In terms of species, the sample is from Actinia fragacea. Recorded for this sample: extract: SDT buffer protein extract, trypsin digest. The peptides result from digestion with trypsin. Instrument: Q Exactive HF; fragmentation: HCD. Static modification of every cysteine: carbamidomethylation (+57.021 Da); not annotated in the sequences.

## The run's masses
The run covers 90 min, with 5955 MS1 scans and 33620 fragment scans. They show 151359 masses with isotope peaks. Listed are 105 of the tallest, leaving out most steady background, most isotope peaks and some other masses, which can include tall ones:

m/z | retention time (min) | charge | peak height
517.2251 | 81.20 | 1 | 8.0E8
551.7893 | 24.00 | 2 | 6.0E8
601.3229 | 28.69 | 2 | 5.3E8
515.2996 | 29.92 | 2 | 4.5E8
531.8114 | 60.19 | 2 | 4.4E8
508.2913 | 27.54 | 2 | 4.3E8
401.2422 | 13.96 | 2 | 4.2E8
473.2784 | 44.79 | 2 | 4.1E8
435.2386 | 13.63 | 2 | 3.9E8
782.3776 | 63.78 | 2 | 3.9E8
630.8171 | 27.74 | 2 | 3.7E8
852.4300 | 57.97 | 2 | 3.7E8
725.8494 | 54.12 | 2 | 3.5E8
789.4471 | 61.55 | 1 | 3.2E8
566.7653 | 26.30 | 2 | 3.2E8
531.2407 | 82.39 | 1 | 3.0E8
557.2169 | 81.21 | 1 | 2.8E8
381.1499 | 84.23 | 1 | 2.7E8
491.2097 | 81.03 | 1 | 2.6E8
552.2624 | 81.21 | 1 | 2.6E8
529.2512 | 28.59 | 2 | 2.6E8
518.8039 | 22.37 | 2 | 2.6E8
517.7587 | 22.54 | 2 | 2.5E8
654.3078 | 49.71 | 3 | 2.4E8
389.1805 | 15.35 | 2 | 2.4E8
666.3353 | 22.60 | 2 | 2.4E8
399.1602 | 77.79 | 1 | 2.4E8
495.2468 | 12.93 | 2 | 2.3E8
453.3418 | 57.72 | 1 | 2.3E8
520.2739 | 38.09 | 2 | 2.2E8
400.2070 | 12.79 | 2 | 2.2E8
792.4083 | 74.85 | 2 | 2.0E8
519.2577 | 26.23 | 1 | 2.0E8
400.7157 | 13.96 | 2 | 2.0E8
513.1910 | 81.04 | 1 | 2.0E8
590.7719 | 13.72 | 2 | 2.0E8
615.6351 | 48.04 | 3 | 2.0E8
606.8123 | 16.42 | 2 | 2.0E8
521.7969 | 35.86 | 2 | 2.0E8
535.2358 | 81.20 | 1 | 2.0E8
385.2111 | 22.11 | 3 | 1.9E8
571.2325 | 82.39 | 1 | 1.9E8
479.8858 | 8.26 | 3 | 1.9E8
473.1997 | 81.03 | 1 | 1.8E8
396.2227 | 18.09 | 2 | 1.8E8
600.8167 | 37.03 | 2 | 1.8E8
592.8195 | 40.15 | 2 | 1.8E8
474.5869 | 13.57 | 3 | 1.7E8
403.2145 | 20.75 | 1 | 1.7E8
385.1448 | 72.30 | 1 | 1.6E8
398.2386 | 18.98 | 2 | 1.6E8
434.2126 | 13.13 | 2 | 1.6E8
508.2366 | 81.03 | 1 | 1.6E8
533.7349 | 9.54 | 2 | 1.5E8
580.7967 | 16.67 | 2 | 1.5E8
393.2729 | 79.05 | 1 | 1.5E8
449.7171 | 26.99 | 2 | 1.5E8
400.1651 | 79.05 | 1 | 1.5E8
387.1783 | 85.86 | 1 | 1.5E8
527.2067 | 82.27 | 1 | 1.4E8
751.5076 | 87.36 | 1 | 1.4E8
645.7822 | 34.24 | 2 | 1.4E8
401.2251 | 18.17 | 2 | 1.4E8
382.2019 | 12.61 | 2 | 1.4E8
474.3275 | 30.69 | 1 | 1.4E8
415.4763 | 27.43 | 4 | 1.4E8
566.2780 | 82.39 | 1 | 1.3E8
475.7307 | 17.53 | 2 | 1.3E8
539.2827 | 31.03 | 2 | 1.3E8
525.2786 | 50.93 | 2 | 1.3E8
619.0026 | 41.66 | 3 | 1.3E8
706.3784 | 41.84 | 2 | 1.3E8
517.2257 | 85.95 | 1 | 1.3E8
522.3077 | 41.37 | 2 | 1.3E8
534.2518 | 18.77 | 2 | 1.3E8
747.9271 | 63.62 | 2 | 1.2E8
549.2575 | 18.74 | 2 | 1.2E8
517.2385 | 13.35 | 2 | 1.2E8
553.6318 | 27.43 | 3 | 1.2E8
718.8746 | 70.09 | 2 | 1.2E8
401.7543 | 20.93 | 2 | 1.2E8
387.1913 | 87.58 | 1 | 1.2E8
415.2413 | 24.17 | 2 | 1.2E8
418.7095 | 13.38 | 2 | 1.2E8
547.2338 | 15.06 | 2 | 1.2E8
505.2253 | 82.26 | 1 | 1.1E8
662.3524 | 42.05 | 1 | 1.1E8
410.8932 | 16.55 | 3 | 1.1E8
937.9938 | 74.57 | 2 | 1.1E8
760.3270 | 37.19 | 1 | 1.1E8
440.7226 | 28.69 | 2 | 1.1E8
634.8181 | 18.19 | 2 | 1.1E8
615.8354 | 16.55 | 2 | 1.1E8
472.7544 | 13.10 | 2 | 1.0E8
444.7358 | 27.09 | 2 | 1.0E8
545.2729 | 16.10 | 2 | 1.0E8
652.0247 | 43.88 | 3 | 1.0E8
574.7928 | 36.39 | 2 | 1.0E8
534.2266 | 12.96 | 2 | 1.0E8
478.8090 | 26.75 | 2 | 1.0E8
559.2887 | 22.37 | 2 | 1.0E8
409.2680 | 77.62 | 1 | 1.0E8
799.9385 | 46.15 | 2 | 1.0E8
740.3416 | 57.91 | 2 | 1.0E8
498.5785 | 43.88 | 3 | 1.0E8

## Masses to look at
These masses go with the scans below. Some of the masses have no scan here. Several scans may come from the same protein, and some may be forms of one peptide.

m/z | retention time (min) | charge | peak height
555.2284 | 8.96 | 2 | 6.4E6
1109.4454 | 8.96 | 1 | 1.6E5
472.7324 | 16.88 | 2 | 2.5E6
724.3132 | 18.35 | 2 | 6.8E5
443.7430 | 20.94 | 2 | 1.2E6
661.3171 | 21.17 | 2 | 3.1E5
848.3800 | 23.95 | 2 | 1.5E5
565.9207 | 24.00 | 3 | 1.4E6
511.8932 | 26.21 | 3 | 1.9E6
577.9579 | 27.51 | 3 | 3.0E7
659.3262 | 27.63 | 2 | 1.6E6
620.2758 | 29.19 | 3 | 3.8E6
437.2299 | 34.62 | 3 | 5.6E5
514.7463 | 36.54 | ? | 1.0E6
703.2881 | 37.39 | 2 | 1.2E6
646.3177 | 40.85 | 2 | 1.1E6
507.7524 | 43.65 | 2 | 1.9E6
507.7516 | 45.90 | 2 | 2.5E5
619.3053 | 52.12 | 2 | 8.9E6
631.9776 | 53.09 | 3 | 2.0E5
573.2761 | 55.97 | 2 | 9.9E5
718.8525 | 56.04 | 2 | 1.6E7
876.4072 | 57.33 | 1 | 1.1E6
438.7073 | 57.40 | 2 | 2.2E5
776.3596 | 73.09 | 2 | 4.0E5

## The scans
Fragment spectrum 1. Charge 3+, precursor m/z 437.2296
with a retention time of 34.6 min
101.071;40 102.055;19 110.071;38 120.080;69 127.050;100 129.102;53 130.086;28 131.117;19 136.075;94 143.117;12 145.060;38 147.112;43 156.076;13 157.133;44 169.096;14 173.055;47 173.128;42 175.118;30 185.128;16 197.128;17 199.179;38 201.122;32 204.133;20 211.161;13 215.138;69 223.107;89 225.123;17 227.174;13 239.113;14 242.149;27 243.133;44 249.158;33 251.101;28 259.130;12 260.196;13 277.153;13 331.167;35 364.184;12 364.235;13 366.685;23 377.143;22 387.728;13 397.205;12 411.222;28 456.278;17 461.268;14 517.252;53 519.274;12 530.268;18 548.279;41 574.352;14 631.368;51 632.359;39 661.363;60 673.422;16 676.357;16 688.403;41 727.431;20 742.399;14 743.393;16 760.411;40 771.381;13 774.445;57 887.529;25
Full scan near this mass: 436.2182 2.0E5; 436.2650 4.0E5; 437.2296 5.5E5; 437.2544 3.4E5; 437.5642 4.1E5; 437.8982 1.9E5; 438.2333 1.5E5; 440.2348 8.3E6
Ion assignments: 147.112: y1, 411.222: y3, 548.279: y4, 661.363: y5, 774.445: y6, 387.728: y6(2+), 887.529: y7, 173.055: b2, 129.102: y1-H2O, 130.086: y1-NH3, 530.268: y4-H2O, 145.060: a2, 364.184: int SYI, 364.235: int ILH, 110.071: immonium H, 136.075: immonium Y
Proposed sequence: GDSYIILHTYK
Chance of being right: 0.99
Other contenders: none in contention
Protein: Gelsolin-like protein 1 isoform X1 (LOC116300252, A0A6P8IE70, Actinia tenebrosa)

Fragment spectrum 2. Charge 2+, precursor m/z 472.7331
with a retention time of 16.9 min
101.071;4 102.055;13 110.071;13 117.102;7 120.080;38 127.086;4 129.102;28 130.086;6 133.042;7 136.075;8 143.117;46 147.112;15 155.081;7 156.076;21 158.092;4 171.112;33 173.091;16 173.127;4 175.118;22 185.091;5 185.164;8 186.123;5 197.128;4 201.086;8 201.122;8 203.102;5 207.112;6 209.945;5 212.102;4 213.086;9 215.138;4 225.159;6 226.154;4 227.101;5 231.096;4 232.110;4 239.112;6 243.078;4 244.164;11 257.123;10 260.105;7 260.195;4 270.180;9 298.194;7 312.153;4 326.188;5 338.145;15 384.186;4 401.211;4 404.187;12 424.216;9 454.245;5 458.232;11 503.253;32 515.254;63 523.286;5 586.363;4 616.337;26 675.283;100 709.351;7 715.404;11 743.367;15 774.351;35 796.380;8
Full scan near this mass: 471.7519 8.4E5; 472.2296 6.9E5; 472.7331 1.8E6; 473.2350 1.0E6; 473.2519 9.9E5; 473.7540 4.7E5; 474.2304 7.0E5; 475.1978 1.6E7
Ion assignments: 175.118: y1, 401.211: y3, 458.232: y4, 515.254: y5, 675.283: y6, 338.145: y6(2+), 774.351: y7, 171.112: b2, 270.180: b3, 158.092: y1-NH3, 384.186: y3-NH3, 143.117: a2, 127.086: int GP-CO, 155.081: int GP, 212.102: int GGP, 227.101: int PE, 232.110: int VC-CO, 260.105: int VC, 102.055: immonium E, 133.042: immonium C(cam)
Proposed sequence: GLVCGGPER
Chance of being right: 0.99
Other contenders: none in contention
Protein: Integrin beta (LOC116295643, A0A6P8I3A9, Actinia tenebrosa)

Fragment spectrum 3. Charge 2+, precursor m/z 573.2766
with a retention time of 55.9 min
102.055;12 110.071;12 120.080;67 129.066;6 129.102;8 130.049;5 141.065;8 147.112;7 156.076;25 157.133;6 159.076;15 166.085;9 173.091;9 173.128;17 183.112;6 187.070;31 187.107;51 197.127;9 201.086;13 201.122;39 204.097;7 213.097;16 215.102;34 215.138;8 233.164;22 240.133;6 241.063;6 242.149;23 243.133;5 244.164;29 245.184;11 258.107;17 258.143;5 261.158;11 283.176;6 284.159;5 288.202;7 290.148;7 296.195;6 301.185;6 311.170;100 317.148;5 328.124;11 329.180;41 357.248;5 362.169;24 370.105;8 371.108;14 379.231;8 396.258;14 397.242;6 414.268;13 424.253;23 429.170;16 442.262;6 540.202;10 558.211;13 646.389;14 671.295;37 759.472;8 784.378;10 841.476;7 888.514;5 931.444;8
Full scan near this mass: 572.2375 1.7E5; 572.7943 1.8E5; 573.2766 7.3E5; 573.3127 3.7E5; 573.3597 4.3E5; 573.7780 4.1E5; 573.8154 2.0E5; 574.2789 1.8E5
Ion assignments: 156.076: y1, 213.097: y2, 328.124: y3, 429.170: y4, 558.211: y5, 671.295: y6, 784.378: y7, 931.444: y8, 215.102: b2, 362.169: b3, 540.202: y5-H2O, 187.107: a2, 102.055: immonium E, 110.071: immonium H, 120.080: immonium F
Proposed sequence: DVFILETDGH
Chance of being right: 0.99
Other contenders: none in contention
Protein: Gelsolin-like protein 1 isoform X1 (LOC116300252, A0A6P8IE70, Actinia tenebrosa)

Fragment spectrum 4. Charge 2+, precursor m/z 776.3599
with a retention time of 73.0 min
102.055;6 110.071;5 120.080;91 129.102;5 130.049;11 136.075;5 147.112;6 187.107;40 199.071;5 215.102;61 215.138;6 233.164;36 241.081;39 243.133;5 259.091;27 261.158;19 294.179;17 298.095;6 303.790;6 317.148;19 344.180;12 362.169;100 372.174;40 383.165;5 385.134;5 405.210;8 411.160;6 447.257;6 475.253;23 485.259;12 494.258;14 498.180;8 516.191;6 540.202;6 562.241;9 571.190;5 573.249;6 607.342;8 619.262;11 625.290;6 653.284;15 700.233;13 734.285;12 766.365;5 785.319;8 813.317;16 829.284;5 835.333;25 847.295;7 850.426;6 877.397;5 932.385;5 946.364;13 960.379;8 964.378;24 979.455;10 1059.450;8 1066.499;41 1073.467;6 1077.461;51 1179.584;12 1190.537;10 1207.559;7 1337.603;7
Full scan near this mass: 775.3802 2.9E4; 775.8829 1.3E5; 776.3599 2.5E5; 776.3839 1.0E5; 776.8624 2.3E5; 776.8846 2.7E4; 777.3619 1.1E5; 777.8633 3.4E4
Compared with scan 3, the neutral mass is about 406.17 Da heavier. Shared peaks include that scan's b2 and b3. Shifted by that mass: that scan's y1 to 562.241 (y4 here), y2 to 619.262 (y5 here), y3 to 734.285 (y6 here), y4 to 835.333 (y7 here), y5 to 964.378 (y8 here).
Ion assignments: 562.241: y4, 619.262: y5, 734.285: y6, 835.333: y7, 964.378: y8, 1077.461: y9, 1190.537: y10, 1337.603: y11, 215.102: b2, 362.169: b3, 475.253: b4, 946.364: y8-H2O, 1059.450: y9-H2O, 187.107: a2, 447.257: a4, 215.138: int LE-CO, 233.164: int FI-CO, 243.133: int LE, 261.158: int FI, 298.095: int HC, 344.180: int LET, 411.160: int TDGH, 102.055: immonium E, 110.071: immonium H, 120.080: immonium F
Proposed sequence: DVFILETDGHCFV
Chance of being right: 0.99
Other contenders: none in contention
Protein: Gelsolin-like protein 1 isoform X1 (LOC116300252, A0A6P8IE70, Actinia tenebrosa)

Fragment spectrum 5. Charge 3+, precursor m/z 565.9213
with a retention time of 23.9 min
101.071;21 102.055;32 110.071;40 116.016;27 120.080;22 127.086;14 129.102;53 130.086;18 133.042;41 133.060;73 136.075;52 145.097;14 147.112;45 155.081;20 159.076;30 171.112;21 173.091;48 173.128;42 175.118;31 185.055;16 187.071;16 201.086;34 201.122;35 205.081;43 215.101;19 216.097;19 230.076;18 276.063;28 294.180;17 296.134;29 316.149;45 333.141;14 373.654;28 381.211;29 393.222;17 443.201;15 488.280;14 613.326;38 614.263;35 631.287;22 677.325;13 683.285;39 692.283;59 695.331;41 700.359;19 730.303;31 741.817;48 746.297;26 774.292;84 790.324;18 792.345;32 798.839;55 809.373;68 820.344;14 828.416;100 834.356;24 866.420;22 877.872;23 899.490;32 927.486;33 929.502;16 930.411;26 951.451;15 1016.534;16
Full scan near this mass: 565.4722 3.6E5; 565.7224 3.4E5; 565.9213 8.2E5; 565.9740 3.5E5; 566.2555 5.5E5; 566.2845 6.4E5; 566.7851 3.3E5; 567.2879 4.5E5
Ion assignments: 147.112: y1, 294.180: y2, 381.211: y3, 695.331: y6, 809.373: y7, 159.076: b2, 296.134: b3, 443.201: b4, 614.263: b7, 774.292: b8, 129.102: y1-H2O, 130.086: y1-NH3, 677.325: y6-H2O, 792.345: y7-NH3, 746.297: a8, 101.071: immonium Q, 102.055: immonium E, 110.071: immonium H, 120.080: immonium F, 133.042: immonium C(cam)
Proposed sequence: TGHFGGGCINEGQSFK
Chance of being right: 0.99
Other contenders: none in contention
Protein: protein-ribulosamine 3-kinase (LOC116288769, A0A6P8H884, Actinia tenebrosa)

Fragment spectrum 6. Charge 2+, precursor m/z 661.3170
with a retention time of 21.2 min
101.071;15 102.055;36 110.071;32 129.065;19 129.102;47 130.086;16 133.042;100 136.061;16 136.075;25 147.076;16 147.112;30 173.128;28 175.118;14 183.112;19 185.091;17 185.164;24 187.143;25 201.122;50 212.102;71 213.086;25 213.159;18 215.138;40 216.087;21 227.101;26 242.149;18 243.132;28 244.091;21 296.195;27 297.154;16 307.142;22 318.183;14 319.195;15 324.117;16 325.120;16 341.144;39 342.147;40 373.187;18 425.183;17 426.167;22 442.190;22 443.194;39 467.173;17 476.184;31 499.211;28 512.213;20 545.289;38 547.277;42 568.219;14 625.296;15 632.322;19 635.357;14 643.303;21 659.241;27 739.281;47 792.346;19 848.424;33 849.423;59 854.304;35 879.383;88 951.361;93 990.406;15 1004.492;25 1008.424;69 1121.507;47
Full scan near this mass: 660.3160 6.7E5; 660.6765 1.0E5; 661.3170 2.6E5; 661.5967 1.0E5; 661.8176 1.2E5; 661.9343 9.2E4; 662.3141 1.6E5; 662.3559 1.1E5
Ion assignments: 147.112: y1, 319.195: y3, 545.289: y5, 632.322: y6, 792.346: y7, 879.383: y8, 1008.424: y9, 1121.507: y10, 201.122: b2, 129.102: y1-H2O, 130.086: y1-NH3, 990.406: y9-H2O, 183.112: b2-H2O, 296.195: b3-H2O, 173.128: a2, 102.055: immonium E, 133.042: immonium C(cam)
Proposed sequence: VTLESCSPEATK
Chance of being right: 0.99
Other contenders: none in contention
Protein: Integrin beta (LOC116295643, A0A6P8I3A9, Actinia tenebrosa)

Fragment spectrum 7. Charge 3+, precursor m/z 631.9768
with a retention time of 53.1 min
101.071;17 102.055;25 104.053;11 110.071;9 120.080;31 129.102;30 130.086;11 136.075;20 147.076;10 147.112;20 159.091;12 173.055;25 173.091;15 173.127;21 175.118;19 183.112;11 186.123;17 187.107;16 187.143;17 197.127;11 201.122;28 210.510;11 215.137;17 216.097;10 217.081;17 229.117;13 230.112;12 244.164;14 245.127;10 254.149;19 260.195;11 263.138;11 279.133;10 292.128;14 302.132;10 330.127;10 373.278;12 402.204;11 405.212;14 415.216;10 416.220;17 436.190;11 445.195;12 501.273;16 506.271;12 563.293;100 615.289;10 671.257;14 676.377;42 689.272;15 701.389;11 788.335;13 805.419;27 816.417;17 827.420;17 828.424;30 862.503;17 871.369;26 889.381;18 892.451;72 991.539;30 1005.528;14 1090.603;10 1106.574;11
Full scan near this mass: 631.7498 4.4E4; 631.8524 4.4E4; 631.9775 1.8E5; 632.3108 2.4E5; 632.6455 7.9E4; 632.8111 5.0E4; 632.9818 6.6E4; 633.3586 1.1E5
Ion assignments: 175.118: y1, 506.271: y4, 563.293: y5, 676.377: y6, 805.419: y7, 892.451: y8, 1005.528: y9, 1106.574: y10, 689.272: b7, 788.335: b8, 889.381: b9, 445.195: b9(2+), 245.127: y4-NH3(2+), 671.257: b7-H2O, 871.369: b9-H2O, 436.190: b9-H2O(2+), 102.055: immonium E, 104.053: immonium M
Proposed sequence: DKDGDGTVTISELGTVMR
Chance of being right: 0.99
Other contenders: none in contention
Protein: Calmodulin-like (LOC116305663, A0A6P8IVY9, Actinia tenebrosa)

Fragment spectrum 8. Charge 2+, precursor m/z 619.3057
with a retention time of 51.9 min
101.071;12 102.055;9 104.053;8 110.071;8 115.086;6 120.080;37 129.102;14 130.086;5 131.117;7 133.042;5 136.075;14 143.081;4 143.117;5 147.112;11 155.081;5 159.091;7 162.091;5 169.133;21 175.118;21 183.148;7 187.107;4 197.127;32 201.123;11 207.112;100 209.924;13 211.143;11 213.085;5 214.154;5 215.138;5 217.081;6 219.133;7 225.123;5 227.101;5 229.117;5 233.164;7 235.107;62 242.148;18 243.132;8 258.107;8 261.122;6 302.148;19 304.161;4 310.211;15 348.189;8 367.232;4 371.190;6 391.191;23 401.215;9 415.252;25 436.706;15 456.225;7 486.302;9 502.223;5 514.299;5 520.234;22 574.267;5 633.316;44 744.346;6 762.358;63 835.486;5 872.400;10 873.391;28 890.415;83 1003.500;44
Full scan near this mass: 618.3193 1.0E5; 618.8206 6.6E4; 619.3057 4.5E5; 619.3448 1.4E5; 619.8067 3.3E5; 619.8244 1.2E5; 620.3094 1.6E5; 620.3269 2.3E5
Ion assignments: 175.118: y1, 304.161: y2, 391.191: y3, 520.234: y4, 633.316: y5, 762.358: y6, 890.415: y7, 1003.500: y8, 235.107: b2, 348.189: b3, 502.223: y4-H2O, 744.346: y6-H2O, 872.400: y7-H2O, 873.391: y7-NH3, 436.706: y7-H2O(2+), 207.112: a2, 214.154: int IQ-CO, 215.138: int EL-CO, 217.081: int ES, 225.123: int EL-H2O, 242.148: int IQ, 243.132: int EL, 258.107: int QE, 371.190: int IQE, 101.071: immonium Q, 102.055: immonium E, 120.080: immonium F
Proposed sequence: SFIQELESER
Chance of being right: 0.99
Other contenders: none in contention
Protein: Gelsolin-like protein 1 isoform X1 (LOC116300252, A0A6P8IE70, Actinia tenebrosa)

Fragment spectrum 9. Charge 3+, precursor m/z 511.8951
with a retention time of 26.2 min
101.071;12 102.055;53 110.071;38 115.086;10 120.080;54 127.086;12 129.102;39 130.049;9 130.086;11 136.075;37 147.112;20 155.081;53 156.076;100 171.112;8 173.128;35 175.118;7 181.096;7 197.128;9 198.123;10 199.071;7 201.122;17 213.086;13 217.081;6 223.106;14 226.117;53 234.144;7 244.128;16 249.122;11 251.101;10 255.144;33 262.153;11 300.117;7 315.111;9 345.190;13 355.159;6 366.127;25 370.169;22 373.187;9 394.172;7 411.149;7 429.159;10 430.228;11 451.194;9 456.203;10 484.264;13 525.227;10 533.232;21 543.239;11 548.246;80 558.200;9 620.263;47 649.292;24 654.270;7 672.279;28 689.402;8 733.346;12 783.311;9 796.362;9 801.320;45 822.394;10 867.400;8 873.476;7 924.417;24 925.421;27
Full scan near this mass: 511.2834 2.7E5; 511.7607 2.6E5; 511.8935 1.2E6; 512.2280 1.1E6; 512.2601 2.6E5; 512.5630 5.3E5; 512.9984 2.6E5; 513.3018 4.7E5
Ion assignments: 156.076: y1, 255.144: y2, 370.169: y3, 533.232: y4, 620.263: y5, 733.346: y6, 244.128: b2, 456.203: b4, 543.239: b5, 672.279: b6, 801.320: b7, 226.117: b2-H2O, 525.227: b5-H2O, 654.270: b6-H2O, 783.311: b7-H2O, 300.117: int PDS, 366.127: int SYD, 429.159: int PDSE, 558.200: int PDSEE, 102.055: immonium E, 110.071: immonium H, 136.075: immonium Y
Proposed sequence: KDPDSEELSYDVH
Chance of being right: 0.99
Other contenders: none in contention
Protein: Gelsolin-like protein 1 isoform X1 (LOC116300252, A0A6P8IE70, Actinia tenebrosa)

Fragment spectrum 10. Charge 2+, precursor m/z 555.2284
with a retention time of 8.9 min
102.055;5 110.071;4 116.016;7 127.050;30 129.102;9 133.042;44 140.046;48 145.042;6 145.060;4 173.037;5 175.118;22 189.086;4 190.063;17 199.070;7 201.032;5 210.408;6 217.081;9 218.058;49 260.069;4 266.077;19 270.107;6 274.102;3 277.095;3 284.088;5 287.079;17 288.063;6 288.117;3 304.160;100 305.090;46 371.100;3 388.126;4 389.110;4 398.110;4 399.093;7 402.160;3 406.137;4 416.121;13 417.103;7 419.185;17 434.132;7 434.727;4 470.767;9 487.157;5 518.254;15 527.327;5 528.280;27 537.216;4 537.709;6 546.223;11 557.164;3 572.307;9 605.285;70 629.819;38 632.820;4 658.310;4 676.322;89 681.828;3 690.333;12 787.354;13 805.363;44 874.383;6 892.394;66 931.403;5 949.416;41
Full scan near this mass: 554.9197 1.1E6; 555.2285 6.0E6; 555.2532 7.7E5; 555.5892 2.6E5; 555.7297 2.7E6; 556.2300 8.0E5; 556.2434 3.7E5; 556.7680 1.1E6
Ion assignments: 175.118: y1, 304.160: y2, 419.185: y3, 518.254: y4, 605.285: y5, 676.322: y6, 805.363: y7, 892.394: y8, 949.416: y9, 218.058: b2, 305.090: b3, 434.132: b4, 402.160: y3-NH3, 658.310: y6-H2O, 787.354: y7-H2O, 874.383: y8-H2O, 931.403: y9-H2O, 287.079: b3-H2O, 416.121: b4-H2O, 487.157: b5-H2O, 133.042: a1, 190.063: a2, 277.095: a3, 406.137: a4, 546.223: precursor-H2O(2+), 127.050: int GS-H2O, 145.060: int GS, 189.086: int SE-CO, 199.070: int SE-H2O, 217.081: int SE, 270.107: int SEA-H2O, 274.102: int GSE, 288.117: int SEA, 102.055: immonium E
Proposed sequence: CGSEASVDER
Chance of being right: 0.99
Other contenders: none in contention
Protein: Gelsolin-like protein 1 isoform X1 (LOC116300252, A0A6P8IE70, Actinia tenebrosa)

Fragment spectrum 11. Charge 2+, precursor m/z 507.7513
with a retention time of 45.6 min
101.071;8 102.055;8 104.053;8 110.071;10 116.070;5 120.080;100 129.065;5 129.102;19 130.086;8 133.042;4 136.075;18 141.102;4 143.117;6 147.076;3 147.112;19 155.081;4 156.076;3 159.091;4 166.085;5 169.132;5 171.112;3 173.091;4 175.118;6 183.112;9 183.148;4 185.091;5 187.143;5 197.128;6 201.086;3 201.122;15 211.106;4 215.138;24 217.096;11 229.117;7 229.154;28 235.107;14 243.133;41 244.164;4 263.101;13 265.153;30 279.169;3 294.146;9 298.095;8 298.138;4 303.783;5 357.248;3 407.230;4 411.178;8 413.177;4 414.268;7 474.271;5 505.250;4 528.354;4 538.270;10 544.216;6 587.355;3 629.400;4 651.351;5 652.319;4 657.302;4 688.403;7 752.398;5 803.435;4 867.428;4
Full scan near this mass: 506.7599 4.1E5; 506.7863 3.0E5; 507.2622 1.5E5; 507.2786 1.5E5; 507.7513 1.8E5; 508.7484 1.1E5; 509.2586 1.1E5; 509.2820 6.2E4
Ion assignments: 147.112: y1, 294.146: y2, 407.230: y3, 538.270: y4, 651.351: y5, 752.398: y6, 867.428: y7, 263.101: b2, 129.102: y1-H2O, 130.086: y1-NH3, 474.271: y4-CH4SO, 587.355: y5-CH4SO, 688.403: y6-CH4SO, 235.107: a2, 505.250: int IMIM(ox), 104.053: immonium M, 120.080: immonium F
Proposed sequence: FDTIMIM(ox)K
Chance of being right: 0.99
Other contenders: none in contention
Protein: Gelsolin-like protein 1 isoform X1 (LOC116300252, A0A6P8IE70, Actinia tenebrosa)

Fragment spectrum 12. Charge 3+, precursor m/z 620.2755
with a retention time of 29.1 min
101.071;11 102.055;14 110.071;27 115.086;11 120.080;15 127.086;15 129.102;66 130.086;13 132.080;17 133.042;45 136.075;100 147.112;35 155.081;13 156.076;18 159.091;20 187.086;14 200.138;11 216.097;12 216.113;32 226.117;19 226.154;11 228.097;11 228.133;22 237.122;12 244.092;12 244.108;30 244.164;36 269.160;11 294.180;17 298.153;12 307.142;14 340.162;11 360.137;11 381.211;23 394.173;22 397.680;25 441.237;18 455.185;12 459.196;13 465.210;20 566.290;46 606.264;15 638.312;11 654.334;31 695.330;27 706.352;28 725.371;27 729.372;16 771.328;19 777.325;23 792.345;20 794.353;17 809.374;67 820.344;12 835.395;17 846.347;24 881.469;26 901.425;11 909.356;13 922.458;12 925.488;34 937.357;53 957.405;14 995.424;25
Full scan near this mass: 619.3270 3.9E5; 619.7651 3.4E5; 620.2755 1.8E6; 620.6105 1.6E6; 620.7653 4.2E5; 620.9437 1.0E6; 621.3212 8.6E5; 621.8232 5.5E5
Relative to scan 5, the neutral mass is about 163.06 Da heavier. Shared peaks include scan 5's y1, y2, y3, y6 and y7. Shifted by that mass: scan 5's b3 to 459.196 (b4 here), b4 to 606.264 (b5 here), b7 to 777.325 (b8 here), b8 to 937.357 (b9 here).
Ion assignments: 147.112: y1, 294.180: y2, 381.211: y3, 566.290: y5, 695.330: y6, 809.374: y7, 922.458: y8, 459.196: b4, 606.264: b5, 777.325: b8, 937.357: b9, 129.102: y1-H2O, 130.086: y1-NH3, 792.345: y7-NH3, 237.122: a2, 909.356: a9, 101.071: immonium Q, 102.055: immonium E, 110.071: immonium H, 120.080: immonium F, 133.042: immonium C(cam), 136.075: immonium Y
Proposed sequence: YTGHFGGGCINEGQSFK
Chance of being right: 0.99
Other contenders: none in contention
Protein: protein-ribulosamine 3-kinase (LOC116288769, A0A6P8H884, Actinia tenebrosa)

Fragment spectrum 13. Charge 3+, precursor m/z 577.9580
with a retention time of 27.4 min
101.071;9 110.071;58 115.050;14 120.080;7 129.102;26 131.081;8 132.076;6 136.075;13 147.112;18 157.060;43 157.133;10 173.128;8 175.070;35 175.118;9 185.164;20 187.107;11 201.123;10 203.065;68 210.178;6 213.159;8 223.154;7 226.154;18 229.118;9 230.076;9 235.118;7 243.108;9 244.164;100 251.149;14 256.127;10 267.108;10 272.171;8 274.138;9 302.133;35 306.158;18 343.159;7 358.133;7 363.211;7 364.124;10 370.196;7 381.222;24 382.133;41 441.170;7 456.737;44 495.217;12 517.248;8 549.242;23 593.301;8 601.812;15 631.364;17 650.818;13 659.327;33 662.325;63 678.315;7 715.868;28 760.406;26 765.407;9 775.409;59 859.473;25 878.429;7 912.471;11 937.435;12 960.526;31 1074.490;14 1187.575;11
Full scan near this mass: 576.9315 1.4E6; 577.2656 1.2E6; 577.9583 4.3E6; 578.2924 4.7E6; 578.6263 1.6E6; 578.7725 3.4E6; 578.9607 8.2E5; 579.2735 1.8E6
Ion assignments: 147.112: y1, 244.164: y2, 381.222: y3, 631.364: y5, 760.406: y6, 859.473: y7, 960.526: y8, 601.812: y10(2+), 659.327: y11(2+), 715.868: y12(2+), 765.407: y13(2+), 203.065: b2, 302.133: b3, 129.102: y1-H2O, 226.154: y2-H2O, 363.211: y3-H2O, 593.301: y10-NH3(2+), 650.818: y11-NH3(2+), 175.070: a2, 274.138: a3, 173.128: int TV-CO, 185.164: int VL-CO, 201.123: int TV, 213.159: int VL, 223.154: int HL-CO, 229.118: int LD, 230.076: int DN, 235.118: int HP, 243.108: int NQ, 251.149: int HL, 267.108: int EH, 343.159: int LDN, 358.133: int DNQ, 517.248: int EHLH, 101.071: immonium Q, 110.071: immonium H
Proposed sequence: SDVLDNQTVEHLHPK
Chance of being right: 0.99
Other contenders: none in contention
Protein: Gelsolin-like protein 1 isoform X1 (LOC116300252, A0A6P8IE70, Actinia tenebrosa)
Likely interfering peptide: DEHLLNEMR, charge 2, m/z 578.77; its peaks: 175.118: y1, 306.158: y2, 382.133: b3, 495.217: b4, 549.242: y4, 662.325: y5, 775.409: y6, 912.471: y7

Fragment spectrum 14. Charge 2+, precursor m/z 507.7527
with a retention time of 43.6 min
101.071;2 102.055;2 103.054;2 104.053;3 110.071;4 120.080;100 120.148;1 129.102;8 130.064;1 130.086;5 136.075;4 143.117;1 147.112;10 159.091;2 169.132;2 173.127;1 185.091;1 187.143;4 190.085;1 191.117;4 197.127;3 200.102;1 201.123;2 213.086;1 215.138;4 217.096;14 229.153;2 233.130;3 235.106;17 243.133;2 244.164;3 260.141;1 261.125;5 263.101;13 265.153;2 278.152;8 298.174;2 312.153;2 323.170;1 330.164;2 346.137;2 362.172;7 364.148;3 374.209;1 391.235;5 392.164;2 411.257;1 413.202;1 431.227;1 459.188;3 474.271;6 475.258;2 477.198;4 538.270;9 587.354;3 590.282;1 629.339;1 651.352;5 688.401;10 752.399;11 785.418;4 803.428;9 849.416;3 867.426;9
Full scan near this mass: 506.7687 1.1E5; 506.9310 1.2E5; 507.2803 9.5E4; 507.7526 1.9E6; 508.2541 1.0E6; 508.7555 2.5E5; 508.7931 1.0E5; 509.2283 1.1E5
The same precursor as scan 11, but 2 min earlier. A modification may sit on another residue here, which would move the fragments between the two sites. Recurring here: scan 11's b2, y1, y4, y5, y6 and y7.
Ion assignments: 147.112: y1, 278.152: y2, 391.235: y3, 538.270: y4, 651.352: y5, 752.399: y6, 867.426: y7, 263.101: b2, 364.148: b3, 129.102: y1-H2O, 130.086: y1-NH3, 260.141: y2-H2O, 261.125: y2-NH3, 374.209: y3-NH3, 474.271: y4-CH4SO, 587.354: y5-CH4SO, 688.401: y6-CH4SO, 803.428: y7-CH4SO, 849.416: y7-H2O, 346.137: b3-H2O, 235.106: a2, 187.143: int TI-CO, 197.127: int TI-H2O, 215.138: int TI, 312.153: int DTI-H2O, 330.164: int DTI, 362.172: int TIM(ox), 392.164: int M(ox)IM, 475.258: int TIM(ox)I, 477.198: int DTIM(ox), 104.053: immonium M, 120.080: immonium F
Proposed sequence: FDTIM(ox)IMK
Chance of being right: 0.99
Other contenders: none in contention
Protein: Gelsolin-like protein 1 isoform X1 (LOC116300252, A0A6P8IE70, Actinia tenebrosa)

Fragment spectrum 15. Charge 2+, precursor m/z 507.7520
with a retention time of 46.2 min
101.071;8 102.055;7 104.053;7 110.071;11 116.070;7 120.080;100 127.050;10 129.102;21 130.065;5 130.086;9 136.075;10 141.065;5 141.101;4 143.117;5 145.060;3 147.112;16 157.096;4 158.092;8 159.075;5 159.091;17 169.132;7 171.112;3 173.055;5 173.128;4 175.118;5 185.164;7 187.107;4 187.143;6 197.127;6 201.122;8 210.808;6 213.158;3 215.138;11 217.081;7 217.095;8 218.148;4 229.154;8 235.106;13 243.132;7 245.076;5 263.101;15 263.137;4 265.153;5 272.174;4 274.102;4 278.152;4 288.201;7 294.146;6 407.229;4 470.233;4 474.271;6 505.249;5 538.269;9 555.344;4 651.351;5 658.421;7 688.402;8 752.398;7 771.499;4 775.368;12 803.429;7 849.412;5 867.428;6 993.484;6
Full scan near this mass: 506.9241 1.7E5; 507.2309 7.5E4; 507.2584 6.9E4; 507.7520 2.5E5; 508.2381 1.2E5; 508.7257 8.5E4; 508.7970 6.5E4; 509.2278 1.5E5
The same precursor as scan 11. The peaks in common include scan 11's b2, y1, y2, y3, y4, y5, y6 and y7.
Ion assignments: 147.112: y1, 294.146: y2, 407.229: y3, 538.269: y4, 651.351: y5, 752.398: y6, 867.428: y7, 263.101: b2, 129.102: y1-H2O, 130.086: y1-NH3, 474.271: y4-CH4SO, 688.402: y6-CH4SO, 803.429: y7-CH4SO, 849.412: y7-H2O, 235.106: a2, 505.249: int IMIM(ox), 104.053: immonium M, 120.080: immonium F
Proposed sequence: FDTIMIM(ox)K
Chance of being right: 0.95
Other contenders: none in contention
Protein: Gelsolin-like protein 1 isoform X1 (LOC116300252, A0A6P8IE70, Actinia tenebrosa)

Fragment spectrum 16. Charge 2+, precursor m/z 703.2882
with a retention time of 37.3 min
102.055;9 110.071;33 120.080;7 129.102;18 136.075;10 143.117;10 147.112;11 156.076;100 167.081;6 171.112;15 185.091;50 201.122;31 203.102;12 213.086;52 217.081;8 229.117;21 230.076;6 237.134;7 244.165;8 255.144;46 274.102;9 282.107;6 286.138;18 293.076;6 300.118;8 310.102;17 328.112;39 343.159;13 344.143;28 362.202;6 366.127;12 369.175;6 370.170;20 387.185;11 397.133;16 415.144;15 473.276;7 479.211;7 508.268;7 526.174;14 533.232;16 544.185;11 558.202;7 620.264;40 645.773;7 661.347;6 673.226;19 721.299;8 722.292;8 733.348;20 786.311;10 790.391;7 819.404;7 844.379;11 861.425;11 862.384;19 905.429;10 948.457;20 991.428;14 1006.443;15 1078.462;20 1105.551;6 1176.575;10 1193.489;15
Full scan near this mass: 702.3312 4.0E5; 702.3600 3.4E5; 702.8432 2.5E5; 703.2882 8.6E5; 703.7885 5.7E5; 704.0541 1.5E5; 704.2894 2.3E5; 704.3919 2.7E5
Against scan 9, this peptide measures about 128.10 Da lighter. The peaks in common include scan 9's y1, y2, y3, y4, y5 and y6. Shifted by that mass: that scan's b5 to 415.144 (b4 here), b6 to 544.185 (b5 here), b7 to 673.226 (b6 here).
Ion assignments: 156.076: y1, 255.144: y2, 370.170: y3, 533.232: y4, 620.264: y5, 733.348: y6, 862.384: y7, 991.428: y8, 1078.462: y9, 1193.489: y10, 645.773: y11(2+), 213.086: b2, 328.112: b3, 415.144: b4, 544.185: b5, 673.226: b6, 786.311: b7, 237.134: y2-H2O, 844.379: y7-H2O, 310.102: b3-H2O, 397.133: b4-H2O, 526.174: b5-H2O, 185.091: a2, 300.118: a3, 201.122: int LS, 217.081: int SE, 366.127: int SYD, 479.211: int LSYD, 558.202: int PDSEE, 102.055: immonium E, 110.071: immonium H, 136.075: immonium Y
Proposed sequence: DPDSEELSYDVH
Chance of being right: 0.99
Other contenders: none in contention
Protein: Gelsolin-like protein 1 isoform X1 (LOC116300252, A0A6P8IE70, Actinia tenebrosa)

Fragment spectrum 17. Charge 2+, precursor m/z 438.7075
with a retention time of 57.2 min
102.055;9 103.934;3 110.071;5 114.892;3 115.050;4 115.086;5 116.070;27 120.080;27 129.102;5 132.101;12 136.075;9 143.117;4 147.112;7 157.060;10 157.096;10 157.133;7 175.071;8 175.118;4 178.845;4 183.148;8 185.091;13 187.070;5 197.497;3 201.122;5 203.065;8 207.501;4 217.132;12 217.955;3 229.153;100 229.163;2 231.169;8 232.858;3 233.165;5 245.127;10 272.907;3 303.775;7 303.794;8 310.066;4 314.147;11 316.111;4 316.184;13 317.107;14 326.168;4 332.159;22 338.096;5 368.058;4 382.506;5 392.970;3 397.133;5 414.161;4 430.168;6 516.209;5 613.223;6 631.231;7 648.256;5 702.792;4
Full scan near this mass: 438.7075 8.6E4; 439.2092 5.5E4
Ion assignments: 132.101: y1, 229.153: y2, 316.184: y3, 203.065: b2, 317.107: b3, 414.161: b4, 648.256: b6, 397.133: b4-NH3, 631.231: b6-NH3, 175.071: a2, 157.096: int SP-CO, 185.091: int SP, 217.132: int PF-CO, 245.127: int PF, 314.147: int PFS-H2O, 332.159: int PFS, 120.080: immonium F
Proposed sequence: SDNPFSPI
Chance of being right: 0.99
Other contenders: none in contention
Protein: Gelsolin-like protein 1 isoform X1 (LOC116300252, A0A6P8IE70, Actinia tenebrosa)

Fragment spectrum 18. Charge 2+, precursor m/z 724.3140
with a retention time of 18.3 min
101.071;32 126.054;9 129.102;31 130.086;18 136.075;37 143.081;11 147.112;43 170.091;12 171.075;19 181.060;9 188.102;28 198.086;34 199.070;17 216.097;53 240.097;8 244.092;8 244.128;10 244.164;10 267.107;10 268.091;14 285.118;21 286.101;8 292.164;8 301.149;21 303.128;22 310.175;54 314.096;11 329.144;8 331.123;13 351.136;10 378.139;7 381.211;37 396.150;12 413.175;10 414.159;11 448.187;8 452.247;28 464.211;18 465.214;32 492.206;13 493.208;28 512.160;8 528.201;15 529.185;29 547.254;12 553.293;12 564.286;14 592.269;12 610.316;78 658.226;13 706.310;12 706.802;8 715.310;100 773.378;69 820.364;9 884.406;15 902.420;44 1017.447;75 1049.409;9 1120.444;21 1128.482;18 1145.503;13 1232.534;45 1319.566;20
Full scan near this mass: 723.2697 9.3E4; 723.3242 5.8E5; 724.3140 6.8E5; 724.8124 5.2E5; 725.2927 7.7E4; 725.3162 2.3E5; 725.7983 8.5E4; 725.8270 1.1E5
Ion assignments: 147.112: y1, 310.175: y2, 381.211: y3, 452.247: y4, 553.293: y5, 610.316: y6, 773.378: y7, 902.420: y8, 1017.447: y9, 1145.503: y10, 1232.534: y11, 1319.566: y12, 216.097: b2, 303.128: b3, 129.102: y1-H2O, 130.086: y1-NH3, 292.164: y2-H2O, 884.406: y8-H2O, 1128.482: y10-NH3, 198.086: b2-H2O, 199.070: b2-NH3, 285.118: b3-H2O, 286.101: b3-NH3, 413.175: b4-H2O, 414.159: b4-NH3, 528.201: b5-H2O, 529.185: b5-NH3, 658.226: b6-NH3, 1049.409: b10-H2O, 1120.444: b11-H2O, 101.071: a1, 188.102: a2, 715.310: precursor-H2O(2+), 143.081: int AA, 244.092: int QD, 244.128: int TAA, 301.149: int GTAA, 331.123: int SQD, 136.075: immonium Y
Proposed sequence: QSSQDEYGTAAYK
Chance of being right: 0.90
Other contenders: none in contention
Protein: Gelsolin-like protein 1 isoform X1 (LOC116300252, A0A6P8IE70, Actinia tenebrosa)

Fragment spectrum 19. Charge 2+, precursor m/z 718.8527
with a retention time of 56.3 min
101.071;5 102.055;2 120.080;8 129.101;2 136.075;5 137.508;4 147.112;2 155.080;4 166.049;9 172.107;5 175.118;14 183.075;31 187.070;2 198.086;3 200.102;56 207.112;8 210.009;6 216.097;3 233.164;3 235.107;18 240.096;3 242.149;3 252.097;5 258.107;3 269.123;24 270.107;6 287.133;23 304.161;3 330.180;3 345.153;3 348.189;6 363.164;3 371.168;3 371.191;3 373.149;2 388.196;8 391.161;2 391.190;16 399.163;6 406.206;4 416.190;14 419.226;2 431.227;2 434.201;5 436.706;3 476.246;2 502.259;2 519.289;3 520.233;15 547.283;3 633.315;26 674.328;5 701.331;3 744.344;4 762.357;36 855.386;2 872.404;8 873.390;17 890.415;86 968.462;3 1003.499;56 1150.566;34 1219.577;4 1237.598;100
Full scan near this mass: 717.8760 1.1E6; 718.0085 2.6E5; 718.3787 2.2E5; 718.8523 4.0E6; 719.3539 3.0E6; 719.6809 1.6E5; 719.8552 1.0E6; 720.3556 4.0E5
Compared with scan 8, this peptide measures about 199.09 Da heavier. The peaks in common include that scan's y1, y2, y3, y4, y5, y6, y7 and y8. Shifted by that mass: scan 8's b2 to 434.201 (b4 here), b3 to 547.283 (b5 here).
Ion assignments: 175.118: y1, 304.161: y2, 391.190: y3, 520.233: y4, 633.315: y5, 762.357: y6, 890.415: y7, 1003.499: y8, 1150.566: y9, 1237.598: y10, 200.102: b2, 287.133: b3, 434.201: b4, 547.283: b5, 744.344: y6-H2O, 872.404: y7-H2O, 873.390: y7-NH3, 436.706: y7-H2O(2+), 1219.577: y10-H2O, 674.328: y11-H2O(2+), 183.075: b2-NH3, 269.123: b3-H2O, 270.107: b3-NH3, 416.190: b4-H2O, 172.107: a2, 406.206: a4, 519.289: a5, 198.086: int QS-H2O, 207.112: int SF-CO, 216.097: int QS, 235.107: int SF, 240.096: int QE-H2O, 242.149: int IQ, 258.107: int QE, 330.180: int SFI-H2O, 345.153: int QSF-H2O, 348.189: int SFI, 363.164: int QSF, 371.191: int IQE, 476.246: int QSFI, 101.071: immonium Q, 102.055: immonium E, 120.080: immonium F
Proposed sequence: AQSFIQELESER
Chance of being right: 0.99
Other contenders: none in contention
Protein: Gelsolin-like protein 1 isoform X1 (LOC116300252, A0A6P8IE70, Actinia tenebrosa)

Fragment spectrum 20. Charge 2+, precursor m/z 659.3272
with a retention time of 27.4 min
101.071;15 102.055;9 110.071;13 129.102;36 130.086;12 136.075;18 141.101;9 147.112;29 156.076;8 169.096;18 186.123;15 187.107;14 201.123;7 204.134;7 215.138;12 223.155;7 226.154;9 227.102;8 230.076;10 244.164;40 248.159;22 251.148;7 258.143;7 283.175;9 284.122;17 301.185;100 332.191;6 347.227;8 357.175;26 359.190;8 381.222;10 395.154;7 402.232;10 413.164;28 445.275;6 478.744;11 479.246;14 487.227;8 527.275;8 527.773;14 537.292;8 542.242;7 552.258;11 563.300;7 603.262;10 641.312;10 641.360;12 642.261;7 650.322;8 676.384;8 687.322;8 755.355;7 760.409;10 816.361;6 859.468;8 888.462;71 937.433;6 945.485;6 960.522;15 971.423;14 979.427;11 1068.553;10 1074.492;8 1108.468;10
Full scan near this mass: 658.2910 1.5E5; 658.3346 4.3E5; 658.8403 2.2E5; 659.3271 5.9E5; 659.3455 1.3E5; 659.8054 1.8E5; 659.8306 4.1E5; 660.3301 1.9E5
Relative to scan 13, the neutral mass is about 414.21 Da lighter. Recurring here: scan 13's y1, y2, y3, y6, y7 and y8.
Ion assignments: 147.112: y1, 244.164: y2, 381.222: y3, 760.409: y6, 859.468: y7, 960.522: y8, 230.076: b2, 937.433: b8, 1074.492: b9, 129.102: y1-H2O, 130.086: y1-NH3, 226.154: y2-H2O, 650.322: precursor-H2O(2+), 101.071: immonium Q, 102.055: immonium E, 110.071: immonium H
Proposed sequence: DNQTVEHLHPK
Chance of being right: 0.99
Other contenders: none in contention
Protein: Gelsolin-like protein 1 isoform X1 (LOC116300252, A0A6P8IE70, Actinia tenebrosa)

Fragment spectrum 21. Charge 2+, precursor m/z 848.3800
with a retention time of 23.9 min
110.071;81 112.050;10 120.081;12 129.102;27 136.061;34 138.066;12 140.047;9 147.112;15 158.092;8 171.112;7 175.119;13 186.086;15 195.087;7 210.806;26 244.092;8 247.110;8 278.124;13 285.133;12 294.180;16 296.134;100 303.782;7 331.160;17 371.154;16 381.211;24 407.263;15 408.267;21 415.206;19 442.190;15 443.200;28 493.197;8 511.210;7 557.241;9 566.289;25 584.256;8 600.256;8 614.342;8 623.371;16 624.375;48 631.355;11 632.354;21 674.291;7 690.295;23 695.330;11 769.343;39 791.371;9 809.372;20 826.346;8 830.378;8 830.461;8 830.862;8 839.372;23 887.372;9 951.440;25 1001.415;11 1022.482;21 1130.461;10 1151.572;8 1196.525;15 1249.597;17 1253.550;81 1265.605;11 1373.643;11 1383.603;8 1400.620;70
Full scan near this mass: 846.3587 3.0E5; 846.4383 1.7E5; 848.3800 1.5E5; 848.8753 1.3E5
The same neutral mass as scan 5, at another charge and at about the same time. The peaks in common include that scan's b3, b4, y1, y2, y3, y6 and y7.
Ion assignments: 147.112: y1, 294.180: y2, 381.211: y3, 566.289: y5, 695.330: y6, 809.372: y7, 1196.525: y11, 1253.550: y12, 1400.620: y13, 769.343: y14(2+), 296.134: b3, 443.200: b4, 557.241: b6, 887.372: b9, 1001.415: b10, 1130.461: b11, 129.102: y1-H2O, 791.371: y7-H2O, 1383.603: y13-NH3, 278.124: b3-H2O, 415.206: a4, 839.372: precursor-H2O(2+), 158.092: int GQ-CO, 186.086: int GQ, 195.087: int GH, 244.092: int NE, 285.133: int HF, 110.071: immonium H, 120.081: immonium F
Proposed sequence: TGHFGGGCINEGQSFK
Chance of being right: 0.99
Other contenders: none in contention
Protein: protein-ribulosamine 3-kinase (LOC116288769, A0A6P8H884, Actinia tenebrosa)

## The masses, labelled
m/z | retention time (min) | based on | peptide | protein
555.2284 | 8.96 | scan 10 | CGSEASVDER | Gelsolin-like protein 1 isoform X1 (A0A6P8IE70)
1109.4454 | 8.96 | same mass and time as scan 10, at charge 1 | CGSEASVDER | Gelsolin-like protein 1 isoform X1 (A0A6P8IE70)
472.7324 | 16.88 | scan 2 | GLVCGGPER | Integrin beta (A0A6P8I3A9)
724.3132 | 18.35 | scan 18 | QSSQDEYGTAAYK | Gelsolin-like protein 1 isoform X1 (A0A6P8IE70)
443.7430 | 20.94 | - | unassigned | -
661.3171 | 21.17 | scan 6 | VTLESCSPEATK | Integrin beta (A0A6P8I3A9)
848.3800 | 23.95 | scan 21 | TGHFGGGCINEGQSFK | protein-ribulosamine 3-kinase (A0A6P8H884)
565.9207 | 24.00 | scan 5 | TGHFGGGCINEGQSFK | protein-ribulosamine 3-kinase (A0A6P8H884)
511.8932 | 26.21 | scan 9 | KDPDSEELSYDVH | Gelsolin-like protein 1 isoform X1 (A0A6P8IE70)
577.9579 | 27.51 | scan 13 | SDVLDNQTVEHLHPK | Gelsolin-like protein 1 isoform X1 (A0A6P8IE70)
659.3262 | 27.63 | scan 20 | DNQTVEHLHPK | Gelsolin-like protein 1 isoform X1 (A0A6P8IE70)
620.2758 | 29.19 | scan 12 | YTGHFGGGCINEGQSFK | protein-ribulosamine 3-kinase (A0A6P8H884)
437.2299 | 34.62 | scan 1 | GDSYIILHTYK | Gelsolin-like protein 1 isoform X1 (A0A6P8IE70)
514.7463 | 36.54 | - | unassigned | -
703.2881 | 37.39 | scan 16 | DPDSEELSYDVH | Gelsolin-like protein 1 isoform X1 (A0A6P8IE70)
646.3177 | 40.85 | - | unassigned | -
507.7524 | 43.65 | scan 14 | FDTIM(ox)IMK | Gelsolin-like protein 1 isoform X1 (A0A6P8IE70)
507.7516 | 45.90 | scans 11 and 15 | FDTIMIM(ox)K | Gelsolin-like protein 1 isoform X1 (A0A6P8IE70)
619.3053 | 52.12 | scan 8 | SFIQELESER | Gelsolin-like protein 1 isoform X1 (A0A6P8IE70)
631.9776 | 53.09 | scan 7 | DKDGDGTVTISELGTVMR | Calmodulin-like (A0A6P8IVY9)
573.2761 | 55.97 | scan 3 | DVFILETDGH | Gelsolin-like protein 1 isoform X1 (A0A6P8IE70)
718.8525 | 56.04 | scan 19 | AQSFIQELESER | Gelsolin-like protein 1 isoform X1 (A0A6P8IE70)
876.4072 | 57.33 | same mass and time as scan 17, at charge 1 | SDNPFSPI | Gelsolin-like protein 1 isoform X1 (A0A6P8IE70)
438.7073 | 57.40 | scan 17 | SDNPFSPI | Gelsolin-like protein 1 isoform X1 (A0A6P8IE70)
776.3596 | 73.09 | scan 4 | DVFILETDGHCFV | Gelsolin-like protein 1 isoform X1 (A0A6P8IE70)

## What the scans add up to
- Scans 1, 3, 4, 8, 9, 10, 11, 13, 14, 15, 16, 17, 18, 19 and 20: 13 peptides of Gelsolin-like protein 1 isoform X1 (LOC116300252, A0A6P8IE70, Actinia tenebrosa). These scans cover residues 72-95, 101-113, 143-150, 221-232, 238-252, 309-321, 323-332 and 346-353 of its 369 residues.
- Scans 2 and 6: 2 peptides of Integrin beta (LOC116295643, A0A6P8I3A9, Actinia tenebrosa). These scans cover residues 407-418 and 544-552 of its 784 residues.
- Scans 5, 12 and 21: 2 peptides of protein-ribulosamine 3-kinase (LOC116288769, A0A6P8H884, Actinia tenebrosa). These scans cover residues 25-41 of its 308 residues.